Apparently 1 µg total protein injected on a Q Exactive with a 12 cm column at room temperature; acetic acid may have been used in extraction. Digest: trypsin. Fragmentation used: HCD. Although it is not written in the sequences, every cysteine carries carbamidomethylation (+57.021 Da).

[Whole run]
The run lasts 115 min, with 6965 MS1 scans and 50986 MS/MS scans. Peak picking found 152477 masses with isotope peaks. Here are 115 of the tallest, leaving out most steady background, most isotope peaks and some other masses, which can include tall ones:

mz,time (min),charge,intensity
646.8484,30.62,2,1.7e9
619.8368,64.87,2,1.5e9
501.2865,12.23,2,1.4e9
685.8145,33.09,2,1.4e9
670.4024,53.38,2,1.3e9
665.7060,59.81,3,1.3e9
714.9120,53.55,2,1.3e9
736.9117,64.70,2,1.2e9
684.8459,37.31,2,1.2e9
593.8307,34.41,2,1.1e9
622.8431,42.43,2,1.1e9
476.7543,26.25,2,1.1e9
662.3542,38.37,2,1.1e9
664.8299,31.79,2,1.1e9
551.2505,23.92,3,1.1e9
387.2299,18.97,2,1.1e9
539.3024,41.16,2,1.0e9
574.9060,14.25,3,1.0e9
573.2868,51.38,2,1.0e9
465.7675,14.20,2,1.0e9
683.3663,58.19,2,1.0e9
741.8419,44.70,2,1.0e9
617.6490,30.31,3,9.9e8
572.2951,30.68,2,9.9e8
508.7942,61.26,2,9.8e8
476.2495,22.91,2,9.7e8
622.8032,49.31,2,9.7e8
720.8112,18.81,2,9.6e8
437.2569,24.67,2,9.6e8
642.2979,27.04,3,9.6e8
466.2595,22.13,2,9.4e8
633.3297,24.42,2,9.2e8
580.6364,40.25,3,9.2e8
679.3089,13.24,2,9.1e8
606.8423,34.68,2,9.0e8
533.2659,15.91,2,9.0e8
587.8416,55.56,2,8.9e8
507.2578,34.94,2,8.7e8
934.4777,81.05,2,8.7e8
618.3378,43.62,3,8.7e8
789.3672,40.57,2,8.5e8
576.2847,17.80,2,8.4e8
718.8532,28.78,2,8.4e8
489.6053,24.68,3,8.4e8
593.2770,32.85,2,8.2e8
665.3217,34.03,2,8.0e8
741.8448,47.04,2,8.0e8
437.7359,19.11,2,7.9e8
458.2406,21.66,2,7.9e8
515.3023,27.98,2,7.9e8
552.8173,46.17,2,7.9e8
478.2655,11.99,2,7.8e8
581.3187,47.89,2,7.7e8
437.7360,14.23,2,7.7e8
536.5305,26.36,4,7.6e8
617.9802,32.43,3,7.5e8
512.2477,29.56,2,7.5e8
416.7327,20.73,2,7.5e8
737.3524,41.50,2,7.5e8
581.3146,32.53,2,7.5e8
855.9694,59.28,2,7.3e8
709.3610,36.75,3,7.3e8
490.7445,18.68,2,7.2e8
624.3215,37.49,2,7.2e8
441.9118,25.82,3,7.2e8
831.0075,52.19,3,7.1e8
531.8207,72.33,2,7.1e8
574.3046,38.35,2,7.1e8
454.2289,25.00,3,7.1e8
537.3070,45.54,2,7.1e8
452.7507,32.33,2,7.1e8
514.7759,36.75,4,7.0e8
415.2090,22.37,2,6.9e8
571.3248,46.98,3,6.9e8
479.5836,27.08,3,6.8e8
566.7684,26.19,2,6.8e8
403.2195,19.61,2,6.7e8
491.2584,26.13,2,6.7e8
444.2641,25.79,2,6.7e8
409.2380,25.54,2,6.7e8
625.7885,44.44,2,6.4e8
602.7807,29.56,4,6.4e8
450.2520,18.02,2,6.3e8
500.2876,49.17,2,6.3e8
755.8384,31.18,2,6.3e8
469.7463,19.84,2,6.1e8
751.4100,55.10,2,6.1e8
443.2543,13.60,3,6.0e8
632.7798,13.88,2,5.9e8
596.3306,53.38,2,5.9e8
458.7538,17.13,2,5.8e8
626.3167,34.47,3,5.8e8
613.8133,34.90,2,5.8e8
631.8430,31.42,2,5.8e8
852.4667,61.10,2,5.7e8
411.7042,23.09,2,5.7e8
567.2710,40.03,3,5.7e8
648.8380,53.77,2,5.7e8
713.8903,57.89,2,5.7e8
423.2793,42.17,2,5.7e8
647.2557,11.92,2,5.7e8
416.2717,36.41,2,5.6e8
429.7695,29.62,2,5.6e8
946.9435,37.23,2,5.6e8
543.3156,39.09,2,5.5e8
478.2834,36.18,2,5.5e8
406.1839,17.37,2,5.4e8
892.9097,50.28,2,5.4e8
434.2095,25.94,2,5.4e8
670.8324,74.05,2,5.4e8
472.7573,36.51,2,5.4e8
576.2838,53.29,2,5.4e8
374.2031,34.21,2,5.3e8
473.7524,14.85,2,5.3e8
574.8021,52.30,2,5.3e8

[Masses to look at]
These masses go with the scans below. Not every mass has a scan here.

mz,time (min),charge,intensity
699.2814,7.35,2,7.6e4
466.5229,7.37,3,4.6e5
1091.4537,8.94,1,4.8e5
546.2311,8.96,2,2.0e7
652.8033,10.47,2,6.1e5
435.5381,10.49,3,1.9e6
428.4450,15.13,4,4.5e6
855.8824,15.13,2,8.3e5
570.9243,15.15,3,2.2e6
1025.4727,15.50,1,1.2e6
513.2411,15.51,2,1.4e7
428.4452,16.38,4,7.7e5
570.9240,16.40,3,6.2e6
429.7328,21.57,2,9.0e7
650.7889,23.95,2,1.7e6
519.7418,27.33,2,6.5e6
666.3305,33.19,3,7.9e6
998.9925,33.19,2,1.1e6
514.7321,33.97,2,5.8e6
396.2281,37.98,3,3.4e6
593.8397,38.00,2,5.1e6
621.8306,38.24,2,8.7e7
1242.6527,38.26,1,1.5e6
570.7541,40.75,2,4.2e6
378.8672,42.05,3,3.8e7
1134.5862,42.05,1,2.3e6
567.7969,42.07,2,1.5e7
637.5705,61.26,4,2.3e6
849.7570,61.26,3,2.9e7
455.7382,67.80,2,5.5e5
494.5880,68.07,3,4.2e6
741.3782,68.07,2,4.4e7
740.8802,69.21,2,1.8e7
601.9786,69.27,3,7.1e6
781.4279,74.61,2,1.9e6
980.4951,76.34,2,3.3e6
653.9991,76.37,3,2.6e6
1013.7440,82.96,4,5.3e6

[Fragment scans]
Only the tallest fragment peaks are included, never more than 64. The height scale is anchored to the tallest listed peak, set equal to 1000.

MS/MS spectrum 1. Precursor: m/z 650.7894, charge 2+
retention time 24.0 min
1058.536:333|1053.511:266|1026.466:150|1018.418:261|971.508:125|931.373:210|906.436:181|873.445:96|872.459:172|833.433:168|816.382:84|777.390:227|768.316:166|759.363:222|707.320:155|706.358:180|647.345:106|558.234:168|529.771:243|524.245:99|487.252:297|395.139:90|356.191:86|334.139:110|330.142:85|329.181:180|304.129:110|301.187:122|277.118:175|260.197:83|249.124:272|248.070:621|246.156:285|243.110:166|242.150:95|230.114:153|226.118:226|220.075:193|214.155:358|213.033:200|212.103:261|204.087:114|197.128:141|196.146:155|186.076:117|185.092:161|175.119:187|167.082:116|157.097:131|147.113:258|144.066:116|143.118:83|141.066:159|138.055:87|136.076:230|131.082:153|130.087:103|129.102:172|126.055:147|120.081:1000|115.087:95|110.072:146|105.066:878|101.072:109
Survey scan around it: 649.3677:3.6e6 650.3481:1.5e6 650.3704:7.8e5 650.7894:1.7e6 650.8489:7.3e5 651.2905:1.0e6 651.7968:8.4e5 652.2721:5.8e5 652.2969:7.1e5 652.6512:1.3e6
Leading candidate: SCFEASNQMVK, probability 0.99
Marked peaks:
- 120.08: imm. F
- 248.07: b2
- 1053.51: y9
- 147.11: y1
- 777.39: y7
- 220.08: a2
- 906.44: y8
- 706.36: y6
- 129.10: y1-H2O
- 101.07: imm. Q
- 130.09: y1-NH3
- 395.14: b3
- 330.14: int(SNQ)
Another precursor seems to contribute: GTAVVLGNTPAGDK [z=2] - b3 230.11, b4 329.18, y5 487.25, y8 759.36

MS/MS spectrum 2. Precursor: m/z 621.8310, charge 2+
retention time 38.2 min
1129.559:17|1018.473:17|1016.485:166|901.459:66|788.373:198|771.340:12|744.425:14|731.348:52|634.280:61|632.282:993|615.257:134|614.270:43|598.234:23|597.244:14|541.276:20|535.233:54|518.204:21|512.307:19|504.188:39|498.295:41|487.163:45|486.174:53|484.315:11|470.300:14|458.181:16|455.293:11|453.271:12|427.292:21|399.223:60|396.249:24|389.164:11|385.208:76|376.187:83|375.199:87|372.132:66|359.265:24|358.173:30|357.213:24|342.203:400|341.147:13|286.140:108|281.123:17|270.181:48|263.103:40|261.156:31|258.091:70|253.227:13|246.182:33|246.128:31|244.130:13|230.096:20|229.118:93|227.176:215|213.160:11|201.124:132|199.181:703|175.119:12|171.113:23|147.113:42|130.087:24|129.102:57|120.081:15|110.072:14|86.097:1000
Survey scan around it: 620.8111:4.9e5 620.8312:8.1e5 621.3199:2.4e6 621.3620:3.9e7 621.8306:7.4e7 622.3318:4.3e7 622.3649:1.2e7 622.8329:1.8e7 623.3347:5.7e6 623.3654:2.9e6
Leading candidate: LIDIGVPCNNK, probability 0.99
Marked peaks:
- 86.10: imm. L/I
- 632.28: y5
- 199.18: a2
- 342.20: b3
- 227.18: b2
- 788.37: y7
- 1016.49: y9
- 615.26: y5-NH3
- 201.12: int(ID-CO)
- 286.14: int(DIG)
- 229.12: int(ID)
- 375.20: y3
- 385.21: int(DIGV)
- 258.09: int(PC)
- 372.13: int(PCN)
- 901.46: y8
- 399.22: int(IDIG)
- 129.10: y1-H2O
- 535.23: y4
- 486.17: int(PCNN)
- 731.35: y6
- 270.18: int(IGV)
- 147.11: y1
- 261.16: y2
- 358.17: y3-NH3
- 130.09: y1-NH3
- 171.11: int(IG)
- 518.20: y4-NH3
- 230.10: int(PC-CO)
- 512.31: b5
- 1129.56: y10
- 244.13: y2-NH3
- 771.34: y7-NH3
- 484.32: a5

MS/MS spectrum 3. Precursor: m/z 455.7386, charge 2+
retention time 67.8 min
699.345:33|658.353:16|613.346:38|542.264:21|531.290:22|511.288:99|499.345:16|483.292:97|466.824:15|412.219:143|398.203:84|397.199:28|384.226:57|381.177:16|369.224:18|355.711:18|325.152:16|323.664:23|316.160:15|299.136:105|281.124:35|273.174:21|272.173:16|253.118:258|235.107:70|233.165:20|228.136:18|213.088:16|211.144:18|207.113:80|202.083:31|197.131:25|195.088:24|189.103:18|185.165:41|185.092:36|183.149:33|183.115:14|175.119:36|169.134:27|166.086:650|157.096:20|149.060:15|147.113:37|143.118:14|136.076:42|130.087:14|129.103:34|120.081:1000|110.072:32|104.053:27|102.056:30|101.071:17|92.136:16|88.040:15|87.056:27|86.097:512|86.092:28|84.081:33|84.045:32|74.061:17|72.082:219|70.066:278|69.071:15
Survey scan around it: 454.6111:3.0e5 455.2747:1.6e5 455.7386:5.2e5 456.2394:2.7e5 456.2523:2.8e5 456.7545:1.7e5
Leading candidate: VPSNLFSF, probability 0.95
Marked peaks:
- 120.08: imm. F
- 166.09: y1
- 86.10: imm. L/I
- 70.07: imm. P
- 253.12: y2
- 72.08: imm. V
- 412.22: int(PSNL)
- 299.14: int(PSN)
- 511.29: b5
- 483.29: a5
- 398.20: b4
- 235.11: y2-H2O
- 185.09: int(PS)
- 281.12: int(PSN-H2O)
- 202.08: int(SN)
- 169.13: a2
- 87.06: imm. N
- 197.13: b2
- 157.10: int(PS-CO)
- 228.14: int(NL)
- 658.35: b6
- 381.18: b4-NH3

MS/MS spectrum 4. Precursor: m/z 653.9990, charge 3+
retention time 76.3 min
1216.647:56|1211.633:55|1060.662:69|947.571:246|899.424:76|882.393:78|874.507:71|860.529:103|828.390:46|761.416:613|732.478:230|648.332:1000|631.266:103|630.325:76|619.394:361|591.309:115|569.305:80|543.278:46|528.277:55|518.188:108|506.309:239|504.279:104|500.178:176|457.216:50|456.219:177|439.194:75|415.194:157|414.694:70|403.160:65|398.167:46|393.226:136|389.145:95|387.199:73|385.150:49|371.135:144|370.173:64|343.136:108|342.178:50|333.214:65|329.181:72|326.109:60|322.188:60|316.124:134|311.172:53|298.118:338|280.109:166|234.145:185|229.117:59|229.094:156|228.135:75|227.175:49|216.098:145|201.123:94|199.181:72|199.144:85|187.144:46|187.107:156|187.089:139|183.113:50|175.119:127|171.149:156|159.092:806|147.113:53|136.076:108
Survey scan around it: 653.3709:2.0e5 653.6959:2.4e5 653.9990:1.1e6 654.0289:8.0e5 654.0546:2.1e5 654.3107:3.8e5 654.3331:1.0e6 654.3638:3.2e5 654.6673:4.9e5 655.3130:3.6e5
Leading candidate: [Acetyl]-SWSDIINNNLIGSGNVSK, probability 0.99
Marked peaks:
- 648.33: y7
- 159.09: imm. W
- 761.42: y8
- 298.12: b2-H2O
- 234.15: y2
- 456.22: int(INNN)
- 500.18: b4-H2O
- 229.09: int(NN)
- 187.11: int(VS)
- 371.14: int(WSD-H2O)
- 316.12: int(GSGN)
- 591.31: y6
- 343.14: int(NNN)
- 518.19: b4
- 504.28: y5
- 631.27: b5
- 389.15: int(WSD)
- 201.12: int(DI-CO)
- 630.33: y7-H2O
- 228.14: int(IN)
- 199.18: int(II-CO)
- 874.51: y9
- 403.16: b3
- 333.21: y3
- 229.12: int(DI)
- 147.11: y1
- 342.18: int(INN)
- 227.18: int(II)
- 385.15: b3-H2O
- 543.28: y11-NH3^2+
Another precursor seems to contribute: VVSQENNGAISQLILAFR [z=3] - y1 175.12, b2 199.14, y2 322.19, y3 393.23, y4 506.31, y5 619.39, y6 732.48, b8 828.39, b9 899.42, y8 947.57

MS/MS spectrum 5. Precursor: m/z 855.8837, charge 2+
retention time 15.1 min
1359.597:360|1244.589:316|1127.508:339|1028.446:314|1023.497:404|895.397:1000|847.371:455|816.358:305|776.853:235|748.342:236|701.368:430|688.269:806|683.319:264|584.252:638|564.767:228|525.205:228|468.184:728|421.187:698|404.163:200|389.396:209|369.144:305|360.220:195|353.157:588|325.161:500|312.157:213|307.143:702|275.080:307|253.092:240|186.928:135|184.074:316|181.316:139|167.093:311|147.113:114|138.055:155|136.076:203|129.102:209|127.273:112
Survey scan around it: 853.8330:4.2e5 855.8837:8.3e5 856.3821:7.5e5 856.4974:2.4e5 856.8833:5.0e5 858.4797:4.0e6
Leading candidate: SAGHDGYKPDVYNCK, probability 0.99
Marked peaks:
- 895.40: y7
- 688.27: b7
- 468.18: b5
- 307.14: y2
- 421.19: y3
- 584.25: y4
- 353.16: b4
- 325.16: a4
- 847.37: precursor-NH3^2+
- 1023.50: y8
- 1127.51: b11
- 1028.45: b10
- 275.08: int(NC)
- 816.36: b8
- 683.32: y5
- 253.09: int(HD)
- 748.34: y12^2+
- 776.85: y13^2+
- 525.21: b6
- 312.16: int(PDV)
- 129.10: y1-H2O
- 136.08: imm. Y
- 404.16: y3-NH3
- 147.11: y1

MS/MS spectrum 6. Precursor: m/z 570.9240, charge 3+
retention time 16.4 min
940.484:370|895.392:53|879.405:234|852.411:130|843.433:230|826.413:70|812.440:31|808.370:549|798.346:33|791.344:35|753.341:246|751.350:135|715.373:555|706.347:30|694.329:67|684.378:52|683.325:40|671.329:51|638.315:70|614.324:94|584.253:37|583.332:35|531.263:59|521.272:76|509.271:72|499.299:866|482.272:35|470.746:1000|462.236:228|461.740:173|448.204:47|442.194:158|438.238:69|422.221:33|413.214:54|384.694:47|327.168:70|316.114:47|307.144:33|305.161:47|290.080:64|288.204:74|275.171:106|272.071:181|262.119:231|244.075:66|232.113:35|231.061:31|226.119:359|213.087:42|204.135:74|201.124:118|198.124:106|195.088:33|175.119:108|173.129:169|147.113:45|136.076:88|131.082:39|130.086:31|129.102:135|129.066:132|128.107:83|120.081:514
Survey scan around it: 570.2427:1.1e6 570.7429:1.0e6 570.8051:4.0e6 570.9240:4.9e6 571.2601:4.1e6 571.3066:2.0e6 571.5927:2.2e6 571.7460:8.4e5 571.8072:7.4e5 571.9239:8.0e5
Same neutral mass as scan 5, at another charge. Shared peaks include scan 5's y1, y2, y4, y5 and y7.
Leading candidate: SAGHDGYKPDVYNCK, probability 0.85
Marked peaks:
- 129.10: y1-H2O
- 136.08: imm. Y
- 895.39: y7
- 448.20: y7^2+
- 147.11: y1
- 683.33: y5
- 131.08: a2
- 584.25: y4
- 798.35: y6
- 307.14: y2
- 130.09: y1-NH3

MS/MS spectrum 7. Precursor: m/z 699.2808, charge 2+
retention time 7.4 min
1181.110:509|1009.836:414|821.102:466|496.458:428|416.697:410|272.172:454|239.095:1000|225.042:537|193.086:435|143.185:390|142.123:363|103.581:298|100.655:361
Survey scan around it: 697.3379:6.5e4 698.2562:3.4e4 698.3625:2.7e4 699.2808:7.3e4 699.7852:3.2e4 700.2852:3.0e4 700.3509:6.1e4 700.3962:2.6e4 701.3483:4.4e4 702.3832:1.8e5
Leading candidate: NDDHEEQEEPR, probability 0.60
Marked peaks:
- 272.17: y2

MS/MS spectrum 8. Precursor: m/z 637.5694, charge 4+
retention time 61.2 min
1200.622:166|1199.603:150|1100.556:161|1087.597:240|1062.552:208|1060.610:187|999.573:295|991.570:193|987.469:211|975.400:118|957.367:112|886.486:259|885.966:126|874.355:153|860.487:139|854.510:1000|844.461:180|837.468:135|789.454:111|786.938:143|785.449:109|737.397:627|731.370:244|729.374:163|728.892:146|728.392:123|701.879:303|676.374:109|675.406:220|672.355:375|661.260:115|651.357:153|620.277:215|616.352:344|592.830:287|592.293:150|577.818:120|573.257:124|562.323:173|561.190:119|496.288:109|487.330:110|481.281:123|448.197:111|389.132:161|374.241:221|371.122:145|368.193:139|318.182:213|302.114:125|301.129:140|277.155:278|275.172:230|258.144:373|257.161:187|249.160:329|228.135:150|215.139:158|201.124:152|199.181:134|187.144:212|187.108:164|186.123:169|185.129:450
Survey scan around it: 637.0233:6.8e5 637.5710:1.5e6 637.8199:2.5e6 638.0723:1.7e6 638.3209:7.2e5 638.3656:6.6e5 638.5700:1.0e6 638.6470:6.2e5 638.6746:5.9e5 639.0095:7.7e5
Leading candidate: AIEGSDWDTVATFYHPNGVIVQK, probability 0.99
Marked peaks:
- 854.51: y8
- 737.40: y13^2+
- 185.13: b2
- 258.14: y2-NH3
- 701.88: y12^2+
- 275.17: y2
- 374.24: y3
- 991.57: y9
- 257.16: y2-H2O
- 389.13: int(EGSD)
- 874.36: b8
- 651.36: y11^2+
- 728.89: y13-NH3^2+
- 786.94: y14^2+
- 368.19: int(PNGV)
- 885.97: y16-H2O^2+
- 573.26: b6
- 728.39: y13-H2O^2+
- 481.28: int(PNGVI)
- 577.82: y10^2+
- 975.40: b9
- 448.20: int(FYH)
- 487.33: y4
- 496.29: y9^2+

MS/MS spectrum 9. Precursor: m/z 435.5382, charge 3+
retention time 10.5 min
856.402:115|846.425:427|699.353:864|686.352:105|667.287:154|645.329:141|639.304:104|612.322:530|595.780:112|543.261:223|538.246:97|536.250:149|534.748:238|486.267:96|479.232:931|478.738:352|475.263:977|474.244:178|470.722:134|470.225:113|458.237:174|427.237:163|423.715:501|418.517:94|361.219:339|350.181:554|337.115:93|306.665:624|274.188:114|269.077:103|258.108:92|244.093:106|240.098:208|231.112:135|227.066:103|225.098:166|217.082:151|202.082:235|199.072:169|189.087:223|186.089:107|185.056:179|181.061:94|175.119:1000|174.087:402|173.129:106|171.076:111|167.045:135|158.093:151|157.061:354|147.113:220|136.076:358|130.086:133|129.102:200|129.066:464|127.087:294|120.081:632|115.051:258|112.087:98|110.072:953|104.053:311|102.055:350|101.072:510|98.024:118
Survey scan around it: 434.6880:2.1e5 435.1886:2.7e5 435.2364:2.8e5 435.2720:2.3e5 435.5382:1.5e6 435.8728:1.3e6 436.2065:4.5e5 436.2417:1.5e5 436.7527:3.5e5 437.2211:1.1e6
Leading candidate: NSEQFSHNSVR, probability 0.99
Marked peaks:
- 175.12: y1
- 475.26: y4
- 110.07: imm. H
- 479.23: y8-NH3^2+
- 699.35: y6
- 120.08: imm. F
- 306.67: y5^2+
- 350.18: y6^2+
- 612.32: y5
- 101.07: imm. Q
- 423.72: y7^2+
- 846.43: y7
- 174.09: a2
- 478.74: y8-H2O^2+
- 102.06: imm. E
- 361.22: y3
- 202.08: b2
- 543.26: y9-H2O^2+
- 189.09: int(SE-CO)
- 240.10: int(EQ-H2O)
- 185.06: b2-NH3
- 458.24: y4-NH3
- 199.07: int(SE-H2O)
- 225.10: int(SH)
- 217.08: int(SE)
- 158.09: y1-NH3
- 274.19: y2
- 595.78: y10^2+
- 112.09: imm. R-NH3
- 258.11: int(EQ)

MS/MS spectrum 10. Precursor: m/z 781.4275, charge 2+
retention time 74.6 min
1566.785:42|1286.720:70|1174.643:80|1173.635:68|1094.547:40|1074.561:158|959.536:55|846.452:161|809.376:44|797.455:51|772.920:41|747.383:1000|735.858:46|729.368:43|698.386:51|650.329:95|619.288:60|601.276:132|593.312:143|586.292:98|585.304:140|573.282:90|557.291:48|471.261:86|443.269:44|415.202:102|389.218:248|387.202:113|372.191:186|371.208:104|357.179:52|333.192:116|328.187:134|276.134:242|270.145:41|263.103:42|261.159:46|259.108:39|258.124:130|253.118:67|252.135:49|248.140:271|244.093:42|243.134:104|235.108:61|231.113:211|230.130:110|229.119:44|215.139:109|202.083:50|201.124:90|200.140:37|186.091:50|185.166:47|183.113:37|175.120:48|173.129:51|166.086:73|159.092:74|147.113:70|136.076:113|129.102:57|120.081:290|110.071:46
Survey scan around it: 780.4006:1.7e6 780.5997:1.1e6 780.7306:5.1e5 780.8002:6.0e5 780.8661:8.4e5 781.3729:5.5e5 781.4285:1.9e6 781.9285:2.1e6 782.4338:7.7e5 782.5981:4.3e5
Leading candidate: QFLVDIVPGPYWK, probability 0.99
Marked peaks:
- 747.38: y6
- 120.08: imm. F
- 248.14: a2
- 389.22: b3
- 276.13: b2
- 372.19: b3-NH3
- 846.45: y7
- 1074.56: y9
- 593.31: y4
- 585.30: b5-H2O
- 328.19: int(LVD)
- 601.28: int(PGPYW)
- 258.12: b2-H2O
- 333.19: y2
- 136.08: imm. Y
- 371.21: b3-H2O
- 586.29: b5-NH3
- 650.33: y5
- 201.12: int(DI-CO)
- 471.26: b4-NH3
- 1174.64: y10 iso1
- 159.09: imm. W
- 147.11: y1
- 1286.72: y11
- 1173.64: y10
- 129.10: y1-H2O
- 959.54: y8
- 797.46: b7-H2O
- 698.39: b6-H2O
- 252.14: int(PGP)
- 261.16: int(FL)
- 229.12: int(DI)
- 259.11: b2-NH3

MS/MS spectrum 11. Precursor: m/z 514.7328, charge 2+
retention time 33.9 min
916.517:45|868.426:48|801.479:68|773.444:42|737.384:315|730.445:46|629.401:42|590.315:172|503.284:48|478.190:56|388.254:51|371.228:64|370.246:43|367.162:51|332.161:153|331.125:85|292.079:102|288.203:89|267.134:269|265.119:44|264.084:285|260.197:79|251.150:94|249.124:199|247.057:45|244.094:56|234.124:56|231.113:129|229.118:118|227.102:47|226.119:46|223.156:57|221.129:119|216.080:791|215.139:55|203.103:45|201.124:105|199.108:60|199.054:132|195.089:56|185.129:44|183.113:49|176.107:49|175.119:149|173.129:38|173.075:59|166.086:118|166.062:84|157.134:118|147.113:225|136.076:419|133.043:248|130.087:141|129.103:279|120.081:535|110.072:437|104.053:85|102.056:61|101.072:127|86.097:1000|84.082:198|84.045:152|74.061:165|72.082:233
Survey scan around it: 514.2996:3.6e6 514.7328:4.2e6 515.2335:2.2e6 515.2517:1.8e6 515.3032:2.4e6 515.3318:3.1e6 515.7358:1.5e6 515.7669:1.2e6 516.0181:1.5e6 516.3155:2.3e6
Leading candidate: CMFSDQLK, probability 0.99
Marked peaks:
- 86.10: imm. L/I
- 120.08: imm. F
- 737.38: y6
- 264.08: a2
- 129.10: y1-H2O
- 133.04: a1
- 147.11: y1
- 84.08: imm. K-NH3
- 590.32: y5
- 84.05: imm. Q-NH3
- 130.09: y1-NH3
- 101.07: imm. Q
- 292.08: b2
- 104.05: imm. M
- 331.13: int(SDQ)
- 260.20: y2
- 371.23: y3-NH3
- 478.19: int(FSDQ)
- 388.25: y3
- 868.43: y7
- 503.28: y4
- 370.25: y3-H2O

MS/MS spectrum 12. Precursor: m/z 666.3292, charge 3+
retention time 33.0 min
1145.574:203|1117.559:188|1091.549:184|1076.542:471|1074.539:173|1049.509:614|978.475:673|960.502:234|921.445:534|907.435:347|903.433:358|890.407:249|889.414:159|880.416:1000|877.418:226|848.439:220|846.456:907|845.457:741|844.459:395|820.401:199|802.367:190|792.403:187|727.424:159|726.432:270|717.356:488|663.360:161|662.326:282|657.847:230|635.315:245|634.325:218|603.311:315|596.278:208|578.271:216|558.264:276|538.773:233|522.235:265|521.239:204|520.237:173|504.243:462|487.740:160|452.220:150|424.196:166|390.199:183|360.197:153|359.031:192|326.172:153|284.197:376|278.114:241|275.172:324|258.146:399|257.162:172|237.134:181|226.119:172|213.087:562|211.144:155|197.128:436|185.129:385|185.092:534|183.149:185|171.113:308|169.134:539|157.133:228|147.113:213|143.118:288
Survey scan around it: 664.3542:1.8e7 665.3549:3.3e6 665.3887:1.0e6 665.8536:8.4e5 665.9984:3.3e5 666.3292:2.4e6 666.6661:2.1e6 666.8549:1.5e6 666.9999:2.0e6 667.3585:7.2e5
Leading candidate: DPLGAAHSATPVYNVNDQK, probability 0.99
Marked peaks:
- 880.42: y7
- 213.09: b2
- 921.45: b10
- 185.09: a2
- 717.36: y6
- 1076.54: y9
- 504.24: y4
- 258.15: y2-NH3
- 903.43: b10-H2O
- 275.17: y2
- 603.31: y5
- 662.33: b7
- 538.77: y9^2+
- 147.11: y1
- 820.40: b9
- 1117.56: b12
- 792.40: a9
- 390.20: y3
- 257.16: y2-H2O
- 326.17: b3
- 452.22: b10-H2O^2+
Another precursor seems to contribute: GILAADESTGTIGK [z=2] - b2 171.11, b3 284.20, y9 907.44, y10 978.48, y11 1049.51

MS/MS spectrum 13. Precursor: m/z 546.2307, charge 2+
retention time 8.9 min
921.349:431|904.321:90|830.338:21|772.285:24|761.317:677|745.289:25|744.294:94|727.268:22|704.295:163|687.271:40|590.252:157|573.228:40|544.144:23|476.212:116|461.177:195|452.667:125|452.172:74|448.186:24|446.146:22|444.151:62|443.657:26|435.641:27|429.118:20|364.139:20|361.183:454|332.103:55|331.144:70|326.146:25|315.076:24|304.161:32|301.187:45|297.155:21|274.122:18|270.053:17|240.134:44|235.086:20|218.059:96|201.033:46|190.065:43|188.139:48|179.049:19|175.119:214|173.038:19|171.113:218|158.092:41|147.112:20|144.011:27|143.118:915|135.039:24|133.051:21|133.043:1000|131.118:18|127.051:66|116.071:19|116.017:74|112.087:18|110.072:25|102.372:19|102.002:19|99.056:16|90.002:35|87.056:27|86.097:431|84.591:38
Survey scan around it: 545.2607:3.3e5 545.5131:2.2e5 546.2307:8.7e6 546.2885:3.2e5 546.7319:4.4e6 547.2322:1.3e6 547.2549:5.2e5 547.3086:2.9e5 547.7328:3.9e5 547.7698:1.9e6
Leading candidate: GLCGNNDGER, probability 0.99
Marked peaks:
- 133.04: imm. C(cam)
- 143.12: a2
- 761.32: y7
- 361.18: y3
- 86.10: imm. L/I
- 921.35: y8
- 171.11: b2
- 175.12: y1
- 461.18: y8^2+
- 704.30: y6
- 590.25: y5
- 452.67: y8-NH3^2+
- 476.21: y4
- 218.06: int(CG)
- 744.29: y7-NH3
- 904.32: y8-NH3
- 452.17: y8-H2O^2+
- 331.14: b3
- 332.10: int(CGN)
- 190.07: int(CG-CO)
- 158.09: y1-NH3
- 687.27: y6-NH3
- 573.23: y5-NH3
- 304.16: y2
- 87.06: imm. N
- 446.15: int(CGNN)
- 274.12: int(LC)
- 112.09: imm. R-NH3

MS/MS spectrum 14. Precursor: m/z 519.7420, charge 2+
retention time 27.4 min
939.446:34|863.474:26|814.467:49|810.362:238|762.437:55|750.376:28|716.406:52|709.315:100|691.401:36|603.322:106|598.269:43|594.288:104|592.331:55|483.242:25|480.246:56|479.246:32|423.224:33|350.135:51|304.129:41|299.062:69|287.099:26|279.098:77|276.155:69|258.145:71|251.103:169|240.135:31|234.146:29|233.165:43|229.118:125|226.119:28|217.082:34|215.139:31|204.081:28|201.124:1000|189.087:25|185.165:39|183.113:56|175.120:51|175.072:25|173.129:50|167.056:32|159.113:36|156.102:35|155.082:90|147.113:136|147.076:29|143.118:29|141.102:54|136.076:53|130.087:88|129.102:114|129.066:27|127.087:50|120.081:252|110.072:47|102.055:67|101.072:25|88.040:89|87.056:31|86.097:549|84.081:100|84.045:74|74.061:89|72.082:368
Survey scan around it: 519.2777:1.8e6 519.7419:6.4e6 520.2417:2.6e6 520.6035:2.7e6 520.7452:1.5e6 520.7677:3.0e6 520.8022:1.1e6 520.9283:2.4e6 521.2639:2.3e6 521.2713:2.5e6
Leading candidate: DLTDNGFEK, probability 0.99
Marked peaks:
- 201.12: a2
- 86.10: imm. L/I
- 120.08: imm. F
- 810.36: y7
- 147.11: y1
- 229.12: b2
- 129.10: y1-H2O
- 594.29: y5
- 84.08: imm. K-NH3
- 709.32: y6
- 74.06: imm. T
- 88.04: a1
- 130.09: y1-NH3
- 84.05: imm. E-H2O
- 258.15: y2-H2O
- 276.16: y2
- 102.06: imm. E
- 480.25: y4
- 217.08: int(TD)
- 423.22: y3
- 215.14: int(LT)
- 87.06: imm. N
- 287.10: int(DNG)
- 189.09: int(TD-CO)

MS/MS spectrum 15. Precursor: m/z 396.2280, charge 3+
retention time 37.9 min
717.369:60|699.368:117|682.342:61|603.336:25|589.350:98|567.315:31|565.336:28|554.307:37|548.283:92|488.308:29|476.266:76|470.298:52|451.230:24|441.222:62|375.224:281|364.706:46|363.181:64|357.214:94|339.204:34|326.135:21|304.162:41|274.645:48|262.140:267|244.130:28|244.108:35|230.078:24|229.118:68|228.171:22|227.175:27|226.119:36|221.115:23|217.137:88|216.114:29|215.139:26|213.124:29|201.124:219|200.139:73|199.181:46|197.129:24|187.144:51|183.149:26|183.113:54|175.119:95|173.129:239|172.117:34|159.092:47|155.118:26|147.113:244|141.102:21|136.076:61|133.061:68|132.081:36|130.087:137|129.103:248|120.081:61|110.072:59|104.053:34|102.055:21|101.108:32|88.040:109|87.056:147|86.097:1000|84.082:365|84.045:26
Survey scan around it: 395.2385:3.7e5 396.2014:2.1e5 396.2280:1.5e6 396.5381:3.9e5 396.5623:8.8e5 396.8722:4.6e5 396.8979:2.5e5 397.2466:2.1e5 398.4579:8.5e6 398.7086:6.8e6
Leading candidate: KVELNDILDK, probability 0.99
Marked peaks:
- 86.10: imm. L/I
- 84.08: imm. K-NH3
- 375.22: y3
- 262.14: y2
- 129.10: y1-H2O
- 147.11: y1
- 201.12: int(VE-CO)
- 87.06: imm. N
- 130.09: y1-NH3
- 699.37: b6
- 88.04: imm. D
- 357.21: b3
- 229.12: int(VE)
- 682.34: b6-NH3
- 470.30: b4
- 199.18: int(IL-CO)
- 339.20: b3-H2O
- 101.11: a1
- 567.32: b5-NH3
- 488.31: y4
- 244.13: y2-H2O
- 227.18: int(IL)
- 84.05: imm. E-H2O
- 603.34: y5
- 230.08: int(ND)
- 228.17: b2
- 102.06: imm. E

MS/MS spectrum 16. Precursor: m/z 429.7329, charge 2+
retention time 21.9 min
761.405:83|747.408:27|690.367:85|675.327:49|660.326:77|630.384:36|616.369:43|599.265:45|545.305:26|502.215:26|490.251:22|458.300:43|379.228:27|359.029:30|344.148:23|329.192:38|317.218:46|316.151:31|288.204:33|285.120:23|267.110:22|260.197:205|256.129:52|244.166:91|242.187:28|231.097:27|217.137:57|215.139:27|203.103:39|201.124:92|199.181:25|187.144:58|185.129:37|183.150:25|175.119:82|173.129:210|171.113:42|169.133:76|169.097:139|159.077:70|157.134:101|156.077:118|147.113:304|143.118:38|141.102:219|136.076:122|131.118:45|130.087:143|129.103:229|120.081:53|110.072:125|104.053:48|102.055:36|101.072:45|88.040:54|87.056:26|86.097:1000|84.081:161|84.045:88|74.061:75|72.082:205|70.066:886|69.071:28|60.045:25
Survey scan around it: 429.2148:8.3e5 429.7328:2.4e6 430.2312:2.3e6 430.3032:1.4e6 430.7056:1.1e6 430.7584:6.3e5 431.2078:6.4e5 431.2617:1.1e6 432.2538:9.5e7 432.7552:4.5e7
Leading candidate: PASLDDIK, probability 0.98
Marked peaks:
- 86.10: imm. L/I
- 70.07: imm. P
- 147.11: y1
- 129.10: y1-H2O
- 141.10: a2
- 173.13: int(SL-CO)
- 260.20: y2
- 84.08: imm. K-NH3
- 130.09: y1-NH3
- 169.10: b2
- 201.12: int(SL)
- 690.37: y6
- 761.41: y7
- 159.08: int(AS)
- 88.04: imm. D
- 256.13: b3
- 599.27: b6
- 316.15: int(SLD)
- 242.19: y2-H2O
- 60.05: imm. S
- 344.15: int(LDD)
- 490.25: y4

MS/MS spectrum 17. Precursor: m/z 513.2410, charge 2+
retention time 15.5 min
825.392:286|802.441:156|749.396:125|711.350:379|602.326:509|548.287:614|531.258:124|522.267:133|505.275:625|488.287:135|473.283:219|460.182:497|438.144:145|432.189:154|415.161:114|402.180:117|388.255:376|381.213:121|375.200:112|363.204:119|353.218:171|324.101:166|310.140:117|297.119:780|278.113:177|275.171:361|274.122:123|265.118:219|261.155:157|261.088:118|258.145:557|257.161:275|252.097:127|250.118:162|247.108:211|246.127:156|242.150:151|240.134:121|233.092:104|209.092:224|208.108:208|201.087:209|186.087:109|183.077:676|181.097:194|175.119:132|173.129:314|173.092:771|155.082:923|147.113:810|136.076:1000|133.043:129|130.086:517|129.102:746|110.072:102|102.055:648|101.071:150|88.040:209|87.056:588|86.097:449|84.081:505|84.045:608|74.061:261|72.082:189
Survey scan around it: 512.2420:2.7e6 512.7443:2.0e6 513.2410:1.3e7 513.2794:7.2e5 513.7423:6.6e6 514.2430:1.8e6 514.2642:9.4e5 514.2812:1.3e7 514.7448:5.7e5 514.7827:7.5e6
Leading candidate: EANYCLQK, probability 0.99
Marked peaks:
- 136.08: imm. Y
- 147.11: y1
- 297.12: b3-H2O
- 173.09: a2
- 129.10: y1-H2O
- 183.08: b2-H2O
- 102.06: a1
- 548.29: y4
- 84.05: imm. E-H2O
- 87.06: imm. N
- 258.15: y2-NH3
- 130.09: y1-NH3
- 84.08: imm. K-NH3
- 460.18: b4-H2O
- 86.10: imm. L/I
- 711.35: y5
- 388.26: y3
- 275.17: y2
- 825.39: y6
- 257.16: y2-H2O
- 201.09: b2
- 278.11: int(NY)
- 324.10: int(YC)
- 250.12: int(NY-CO)
- 246.13: int(CL-CO)
- 242.15: int(LQ)
- 101.07: imm. Q
- 438.14: int(NYC)
- 133.04: imm. C(cam)
- 531.26: y4-NH3
- 274.12: int(CL)
- 402.18: int(CLQ)
- 186.09: int(AN)

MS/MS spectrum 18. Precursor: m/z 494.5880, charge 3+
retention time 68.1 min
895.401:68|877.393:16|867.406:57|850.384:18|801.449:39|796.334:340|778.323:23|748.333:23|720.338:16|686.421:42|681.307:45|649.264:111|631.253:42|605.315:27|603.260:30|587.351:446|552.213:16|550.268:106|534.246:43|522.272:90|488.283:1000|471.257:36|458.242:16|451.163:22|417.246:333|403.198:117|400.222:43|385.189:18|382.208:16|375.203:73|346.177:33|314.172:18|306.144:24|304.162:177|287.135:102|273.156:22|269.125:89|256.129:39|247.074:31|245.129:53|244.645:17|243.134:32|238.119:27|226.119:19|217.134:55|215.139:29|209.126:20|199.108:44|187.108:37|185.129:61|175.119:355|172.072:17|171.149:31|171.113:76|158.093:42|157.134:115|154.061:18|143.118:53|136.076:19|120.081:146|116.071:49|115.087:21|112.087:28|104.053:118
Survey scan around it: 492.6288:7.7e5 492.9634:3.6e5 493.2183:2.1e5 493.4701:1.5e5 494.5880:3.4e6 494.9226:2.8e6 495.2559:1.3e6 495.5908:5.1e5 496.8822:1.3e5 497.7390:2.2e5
Leading candidate: FPTGFMDVVAIER, probability 0.99
Marked peaks:
- 488.28: y4
- 587.35: y5
- 175.12: y1
- 796.33: b7
- 417.25: y3
- 304.16: y2
- 120.08: imm. F
- 104.05: imm. M
- 403.20: b4
- 157.13: int(AI-CO)
- 649.26: int(PTGFMD)
- 550.27: b5
- 287.14: y2-NH3
- 522.27: a5
- 171.11: int(VA)
- 375.20: a4
- 895.40: b8
- 185.13: int(AI)
- 867.41: a8
- 217.13: a2
- 143.12: int(VA-CO)
- 245.13: b2
- 681.31: b6
- 199.11: int(PT)
- 400.22: y3-NH3
- 686.42: y6
- 158.09: y1-NH3
- 801.45: y7
- 256.13: int(PTG)
- 471.26: y4-NH3
- 346.18: b3
- 243.13: int(IE)
- 247.07: int(MD)
- 215.14: int(IE-CO)
- 112.09: imm. R-NH3
- 238.12: int(PTG-H2O)
- 306.14: int(TGF)
- 778.32: b7-H2O
- 451.16: int(GFMD)
- 209.13: y3^2+
- 314.17: int(DVV)
- 385.19: b4-H2O
- 244.65: y4^2+
- 877.39: b8-H2O

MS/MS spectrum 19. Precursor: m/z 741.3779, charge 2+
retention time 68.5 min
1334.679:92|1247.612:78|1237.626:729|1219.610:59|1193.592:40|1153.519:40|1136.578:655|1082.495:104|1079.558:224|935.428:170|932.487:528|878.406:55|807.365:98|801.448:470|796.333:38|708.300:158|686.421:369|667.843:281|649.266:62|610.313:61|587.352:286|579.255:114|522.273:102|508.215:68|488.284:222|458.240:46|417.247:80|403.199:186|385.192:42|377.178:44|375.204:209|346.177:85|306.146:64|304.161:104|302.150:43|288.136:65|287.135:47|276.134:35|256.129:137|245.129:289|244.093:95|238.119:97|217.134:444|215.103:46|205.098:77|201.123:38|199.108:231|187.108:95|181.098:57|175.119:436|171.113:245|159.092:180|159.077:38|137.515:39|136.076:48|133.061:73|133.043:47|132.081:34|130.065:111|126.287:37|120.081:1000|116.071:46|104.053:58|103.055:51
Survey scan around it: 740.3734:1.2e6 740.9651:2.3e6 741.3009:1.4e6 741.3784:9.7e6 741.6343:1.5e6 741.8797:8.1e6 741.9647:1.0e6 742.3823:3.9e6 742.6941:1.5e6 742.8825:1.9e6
The same neutral mass as scan 18, in a different charge state and at about the same time. The peaks in common include scan 18's b7, y1, y2, y3, y4, y5, y6 and y7.
Leading candidate: FPTGFMDVVAIER, probability 0.99
Marked peaks:
- 120.08: imm. F
- 1237.63: y11
- 1136.58: y10
- 932.49: y8
- 801.45: y7
- 217.13: a2
- 175.12: y1
- 686.42: y6
- 245.13: b2
- 587.35: y5
- 667.84: y12^2+
- 171.11: int(VA)
- 199.11: int(PT)
- 1079.56: y9
- 488.28: y4
- 375.20: a4
- 403.20: b4
- 256.13: int(PTG)
- 304.16: y2
- 238.12: int(PTG-H2O)
- 187.11: int(DV-CO)
- 1334.68: y12
- 346.18: b3
- 417.25: y3
- 205.10: int(GF)
- 288.14: int(TGF-H2O)
- 306.15: int(TGF)
- 649.27: int(PTGFMD)
- 610.31: y11-H2O^2+
- 1219.61: y11-H2O
- 104.05: imm. M
- 181.10: int(PT-H2O)
- 287.14: y2-NH3
- 215.10: int(DV)
- 159.08: int(TG)
- 796.33: b7

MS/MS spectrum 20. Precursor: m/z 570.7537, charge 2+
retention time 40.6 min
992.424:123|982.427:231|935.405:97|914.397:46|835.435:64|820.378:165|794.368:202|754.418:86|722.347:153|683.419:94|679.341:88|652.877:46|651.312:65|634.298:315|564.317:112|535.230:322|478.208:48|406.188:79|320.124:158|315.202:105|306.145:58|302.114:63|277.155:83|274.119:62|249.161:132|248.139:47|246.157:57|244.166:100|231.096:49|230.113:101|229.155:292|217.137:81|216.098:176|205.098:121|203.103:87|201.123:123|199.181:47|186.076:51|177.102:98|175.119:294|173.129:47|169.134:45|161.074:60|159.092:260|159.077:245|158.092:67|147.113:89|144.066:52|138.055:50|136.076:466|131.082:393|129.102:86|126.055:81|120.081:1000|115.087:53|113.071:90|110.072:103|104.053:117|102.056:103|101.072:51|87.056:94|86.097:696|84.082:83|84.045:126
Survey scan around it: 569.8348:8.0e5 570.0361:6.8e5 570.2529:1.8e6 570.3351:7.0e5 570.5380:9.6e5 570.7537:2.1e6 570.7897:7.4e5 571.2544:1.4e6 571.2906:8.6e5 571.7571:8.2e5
Leading candidate: SAGMDDELFR, probability 0.95
Marked peaks:
- 120.08: imm. F
- 86.10: imm. L/I
- 131.08: a2
- 175.12: y1
- 159.08: b2
- 982.43: y8
- 794.37: y6
- 216.10: b3
- 84.05: imm. E-H2O
- 104.05: imm. M
- 564.32: y4
- 102.06: imm. E
- 679.34: y5
- 158.09: y1-NH3
Another precursor seems to contribute: FGDWVECAR [z=2] - b2 205.10, y2 246.16, b3 320.12, y3 406.19, y4 535.23, y5 634.30, y6 820.38, y7 935.41, y8 992.42

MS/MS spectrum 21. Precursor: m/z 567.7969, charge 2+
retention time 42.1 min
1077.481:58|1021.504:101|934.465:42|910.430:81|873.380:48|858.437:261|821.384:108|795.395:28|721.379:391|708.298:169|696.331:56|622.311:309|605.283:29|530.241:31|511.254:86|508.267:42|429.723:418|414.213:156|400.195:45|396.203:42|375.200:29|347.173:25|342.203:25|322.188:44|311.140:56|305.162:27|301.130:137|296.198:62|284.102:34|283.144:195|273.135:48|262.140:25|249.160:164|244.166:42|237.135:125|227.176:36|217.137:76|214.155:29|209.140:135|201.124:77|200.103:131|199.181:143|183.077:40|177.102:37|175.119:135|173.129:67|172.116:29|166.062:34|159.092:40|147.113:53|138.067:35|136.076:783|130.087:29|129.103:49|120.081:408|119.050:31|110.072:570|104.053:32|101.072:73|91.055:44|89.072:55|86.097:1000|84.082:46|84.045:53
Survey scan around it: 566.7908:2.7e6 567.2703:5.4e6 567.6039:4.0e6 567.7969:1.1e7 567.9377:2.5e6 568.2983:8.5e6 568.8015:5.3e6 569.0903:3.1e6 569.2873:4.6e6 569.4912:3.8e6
Leading candidate: ISIISMDEAR, probability 0.95
Marked peaks:
- 86.10: imm. L/I
- 708.30: y6
- 175.12: y1
- 821.38: y7
- 1021.50: y9
- 511.25: y9^2+
- 201.12: b2
- 173.13: a2
- 296.20: b3-H2O
- 311.14: y5^2+
- 84.05: imm. E-H2O
- 934.47: y8
- 104.05: imm. M
- 375.20: y3
Another precursor seems to contribute: IYHVNWFR [z=2] - y2 322.19, b3 414.21, y3 508.27, y4 622.31, y5 721.38, y6 858.44

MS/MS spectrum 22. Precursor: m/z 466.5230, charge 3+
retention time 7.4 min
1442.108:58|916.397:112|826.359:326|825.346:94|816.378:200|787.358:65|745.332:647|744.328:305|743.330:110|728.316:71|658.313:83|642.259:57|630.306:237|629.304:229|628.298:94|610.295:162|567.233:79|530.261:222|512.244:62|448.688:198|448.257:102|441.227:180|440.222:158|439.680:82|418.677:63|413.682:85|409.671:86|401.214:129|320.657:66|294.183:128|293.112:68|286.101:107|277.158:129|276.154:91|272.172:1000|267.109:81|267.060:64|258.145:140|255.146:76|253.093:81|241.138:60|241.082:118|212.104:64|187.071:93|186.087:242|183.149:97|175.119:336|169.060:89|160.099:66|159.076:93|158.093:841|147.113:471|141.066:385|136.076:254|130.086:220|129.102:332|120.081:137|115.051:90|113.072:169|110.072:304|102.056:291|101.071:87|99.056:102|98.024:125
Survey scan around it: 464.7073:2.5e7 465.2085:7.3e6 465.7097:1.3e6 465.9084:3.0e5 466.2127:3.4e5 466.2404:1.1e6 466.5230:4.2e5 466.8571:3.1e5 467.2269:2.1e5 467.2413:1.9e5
Leading candidate: NDDHEEQEEPR, probability 0.99
Marked peaks:
- 272.17: y2
- 158.09: y1-NH3
- 175.12: y1
- 110.07: imm. H
- 102.06: imm. E
- 530.26: y4
- 401.21: y3
- 916.40: y7
- 101.07: imm. Q
- 658.31: y5
- 255.15: y2-NH3
- 320.66: y5-H2O^2+
- 787.36: y6
- 512.24: y4-H2O
- 642.26: y10^2+

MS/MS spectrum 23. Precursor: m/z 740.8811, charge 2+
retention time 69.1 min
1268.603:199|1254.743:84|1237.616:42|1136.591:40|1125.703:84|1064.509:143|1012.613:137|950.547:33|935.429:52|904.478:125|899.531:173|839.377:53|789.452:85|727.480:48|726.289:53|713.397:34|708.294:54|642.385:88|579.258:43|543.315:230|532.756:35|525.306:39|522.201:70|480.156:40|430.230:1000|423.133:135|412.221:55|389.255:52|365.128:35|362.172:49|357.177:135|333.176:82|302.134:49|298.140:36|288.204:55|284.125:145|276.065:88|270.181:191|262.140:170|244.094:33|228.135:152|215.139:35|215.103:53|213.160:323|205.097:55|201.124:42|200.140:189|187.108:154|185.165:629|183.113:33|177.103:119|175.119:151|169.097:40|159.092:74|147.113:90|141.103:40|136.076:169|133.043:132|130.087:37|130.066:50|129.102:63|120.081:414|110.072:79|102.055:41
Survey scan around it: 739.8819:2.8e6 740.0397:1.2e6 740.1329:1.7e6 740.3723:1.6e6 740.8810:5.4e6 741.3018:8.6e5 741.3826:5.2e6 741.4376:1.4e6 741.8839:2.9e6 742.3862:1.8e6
Leading candidate: VLGFCDFVLPADK, probability 0.99
Marked peaks:
- 430.23: y4
- 185.17: a2
- 120.08: imm. F
- 213.16: b2
- 543.32: y5
- 1268.60: y11
- 270.18: b3
- 262.14: y2
- 284.13: int(PAD)
- 1064.51: y9
- 423.13: int(FCD)
- 133.04: imm. C(cam)
- 904.48: y8
- 177.10: int(GF-CO)
- 147.11: y1
- 642.39: y6
- 276.07: int(CD)
- 789.45: y7
- 333.18: y3
- 522.20: int(CDFV)
- 129.10: y1-H2O
- 412.22: y4-H2O
- 205.10: int(GF)
- 839.38: b7
- 362.17: int(DFV)
- 480.16: int(GFCD)
- 141.10: int(PA-CO)
- 169.10: int(PA)
- 525.31: y5-H2O
- 130.09: y1-NH3
- 532.76: y9^2+
- 365.13: int(GFC)

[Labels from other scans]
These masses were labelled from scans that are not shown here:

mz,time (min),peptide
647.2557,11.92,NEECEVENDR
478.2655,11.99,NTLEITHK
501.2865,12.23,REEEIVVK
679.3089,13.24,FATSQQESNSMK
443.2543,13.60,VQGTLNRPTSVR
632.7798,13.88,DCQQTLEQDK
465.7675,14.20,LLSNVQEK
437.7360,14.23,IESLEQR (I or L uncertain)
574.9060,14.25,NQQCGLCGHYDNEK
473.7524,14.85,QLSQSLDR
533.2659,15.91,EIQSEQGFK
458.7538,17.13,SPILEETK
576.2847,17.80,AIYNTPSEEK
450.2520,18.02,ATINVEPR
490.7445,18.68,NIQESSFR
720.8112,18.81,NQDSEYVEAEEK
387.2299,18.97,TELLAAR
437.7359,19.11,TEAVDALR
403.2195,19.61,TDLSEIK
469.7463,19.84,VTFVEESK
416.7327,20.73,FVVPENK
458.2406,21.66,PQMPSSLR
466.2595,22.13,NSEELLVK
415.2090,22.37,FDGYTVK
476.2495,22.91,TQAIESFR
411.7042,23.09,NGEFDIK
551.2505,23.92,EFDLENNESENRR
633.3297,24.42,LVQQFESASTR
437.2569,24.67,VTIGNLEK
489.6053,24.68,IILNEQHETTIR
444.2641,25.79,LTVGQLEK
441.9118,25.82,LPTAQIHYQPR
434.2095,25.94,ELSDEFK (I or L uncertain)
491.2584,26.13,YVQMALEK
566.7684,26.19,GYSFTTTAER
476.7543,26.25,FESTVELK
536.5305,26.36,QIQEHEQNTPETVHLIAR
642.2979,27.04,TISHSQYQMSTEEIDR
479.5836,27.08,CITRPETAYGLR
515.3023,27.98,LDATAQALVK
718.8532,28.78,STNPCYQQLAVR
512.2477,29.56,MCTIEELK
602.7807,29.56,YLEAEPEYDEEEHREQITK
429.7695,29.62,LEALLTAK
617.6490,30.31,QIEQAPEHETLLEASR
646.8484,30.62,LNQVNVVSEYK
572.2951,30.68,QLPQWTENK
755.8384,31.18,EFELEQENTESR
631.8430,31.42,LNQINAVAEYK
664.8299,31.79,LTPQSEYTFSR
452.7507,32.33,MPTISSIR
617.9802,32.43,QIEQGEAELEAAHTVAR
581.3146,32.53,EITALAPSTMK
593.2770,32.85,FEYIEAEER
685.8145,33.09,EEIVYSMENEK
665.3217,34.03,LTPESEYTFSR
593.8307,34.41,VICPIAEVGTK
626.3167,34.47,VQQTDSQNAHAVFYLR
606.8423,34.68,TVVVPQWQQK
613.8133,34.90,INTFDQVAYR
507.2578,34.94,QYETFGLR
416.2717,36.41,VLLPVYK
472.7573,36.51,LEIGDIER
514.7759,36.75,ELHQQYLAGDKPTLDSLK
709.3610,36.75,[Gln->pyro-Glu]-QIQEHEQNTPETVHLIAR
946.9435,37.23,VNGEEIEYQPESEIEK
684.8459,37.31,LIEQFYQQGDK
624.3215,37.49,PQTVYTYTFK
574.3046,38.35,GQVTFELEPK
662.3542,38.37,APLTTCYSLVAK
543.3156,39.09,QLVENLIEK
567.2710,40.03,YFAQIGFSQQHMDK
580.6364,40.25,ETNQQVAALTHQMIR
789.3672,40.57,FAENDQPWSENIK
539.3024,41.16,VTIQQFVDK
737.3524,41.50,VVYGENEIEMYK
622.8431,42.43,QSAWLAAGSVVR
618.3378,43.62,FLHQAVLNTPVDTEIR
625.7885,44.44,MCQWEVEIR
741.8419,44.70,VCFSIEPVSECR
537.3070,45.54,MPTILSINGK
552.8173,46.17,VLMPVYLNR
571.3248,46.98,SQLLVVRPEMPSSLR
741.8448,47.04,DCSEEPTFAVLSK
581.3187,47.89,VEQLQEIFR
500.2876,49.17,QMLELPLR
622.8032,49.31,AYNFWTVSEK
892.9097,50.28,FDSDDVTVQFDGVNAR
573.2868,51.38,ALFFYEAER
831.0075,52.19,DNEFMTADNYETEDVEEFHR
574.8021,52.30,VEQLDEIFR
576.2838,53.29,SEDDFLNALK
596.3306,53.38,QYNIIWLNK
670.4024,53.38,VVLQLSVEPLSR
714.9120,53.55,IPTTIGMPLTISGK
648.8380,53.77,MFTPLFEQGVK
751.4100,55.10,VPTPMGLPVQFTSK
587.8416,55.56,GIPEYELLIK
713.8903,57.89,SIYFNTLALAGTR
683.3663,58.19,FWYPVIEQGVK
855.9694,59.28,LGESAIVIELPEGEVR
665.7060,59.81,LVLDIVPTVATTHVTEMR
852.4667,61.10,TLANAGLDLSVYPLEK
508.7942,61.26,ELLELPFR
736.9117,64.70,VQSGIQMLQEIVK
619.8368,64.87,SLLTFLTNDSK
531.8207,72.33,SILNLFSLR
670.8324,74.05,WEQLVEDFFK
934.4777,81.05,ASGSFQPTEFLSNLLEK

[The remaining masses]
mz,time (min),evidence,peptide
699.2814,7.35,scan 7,NDDHEEQEEPR (uncertain)
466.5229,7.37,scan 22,NDDHEEQEEPR
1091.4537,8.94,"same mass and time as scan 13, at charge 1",GLCGNNDGER
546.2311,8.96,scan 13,GLCGNNDGER
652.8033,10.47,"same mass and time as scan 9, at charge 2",NSEQFSHNSVR
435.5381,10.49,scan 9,NSEQFSHNSVR
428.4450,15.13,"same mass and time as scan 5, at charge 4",SAGHDGYKPDVYNCK
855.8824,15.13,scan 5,SAGHDGYKPDVYNCK
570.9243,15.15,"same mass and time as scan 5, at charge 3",SAGHDGYKPDVYNCK
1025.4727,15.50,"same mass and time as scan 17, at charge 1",EANYCLQK
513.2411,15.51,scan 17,EANYCLQK
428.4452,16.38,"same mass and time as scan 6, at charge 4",SAGHDGYKPDVYNCK
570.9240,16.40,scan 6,SAGHDGYKPDVYNCK
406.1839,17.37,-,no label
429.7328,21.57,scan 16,PASLDDIK
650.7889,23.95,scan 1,SCFEASNQMVK
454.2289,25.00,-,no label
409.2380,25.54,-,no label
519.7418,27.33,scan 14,DLTDNGFEK
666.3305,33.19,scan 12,DPLGAAHSATPVYNVNDQK
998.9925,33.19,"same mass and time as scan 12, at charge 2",DPLGAAHSATPVYNVNDQK
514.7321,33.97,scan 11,CMFSDQLK
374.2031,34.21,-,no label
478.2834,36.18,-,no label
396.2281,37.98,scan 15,KVELNDILDK
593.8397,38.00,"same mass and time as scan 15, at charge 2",KVELNDILDK
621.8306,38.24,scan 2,LIDIGVPCNNK
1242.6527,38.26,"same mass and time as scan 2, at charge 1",LIDIGVPCNNK
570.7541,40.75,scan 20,SAGMDDELFR
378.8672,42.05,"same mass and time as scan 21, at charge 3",ISIISMDEAR
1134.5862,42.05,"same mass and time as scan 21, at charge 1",ISIISMDEAR
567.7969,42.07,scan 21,ISIISMDEAR
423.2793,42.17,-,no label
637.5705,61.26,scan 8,AIEGSDWDTVATFYHPNGVIVQK
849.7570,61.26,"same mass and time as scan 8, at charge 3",AIEGSDWDTVATFYHPNGVIVQK
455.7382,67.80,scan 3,VPSNLFSF
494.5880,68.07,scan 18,FPTGFMDVVAIER
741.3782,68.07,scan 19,FPTGFMDVVAIER
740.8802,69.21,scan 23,VLGFCDFVLPADK
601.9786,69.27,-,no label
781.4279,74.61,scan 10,QFLVDIVPGPYWK
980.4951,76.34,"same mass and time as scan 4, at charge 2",[Acetyl]-SWSDIINNNLIGSGNVSK
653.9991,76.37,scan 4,[Acetyl]-SWSDIINNNLIGSGNVSK
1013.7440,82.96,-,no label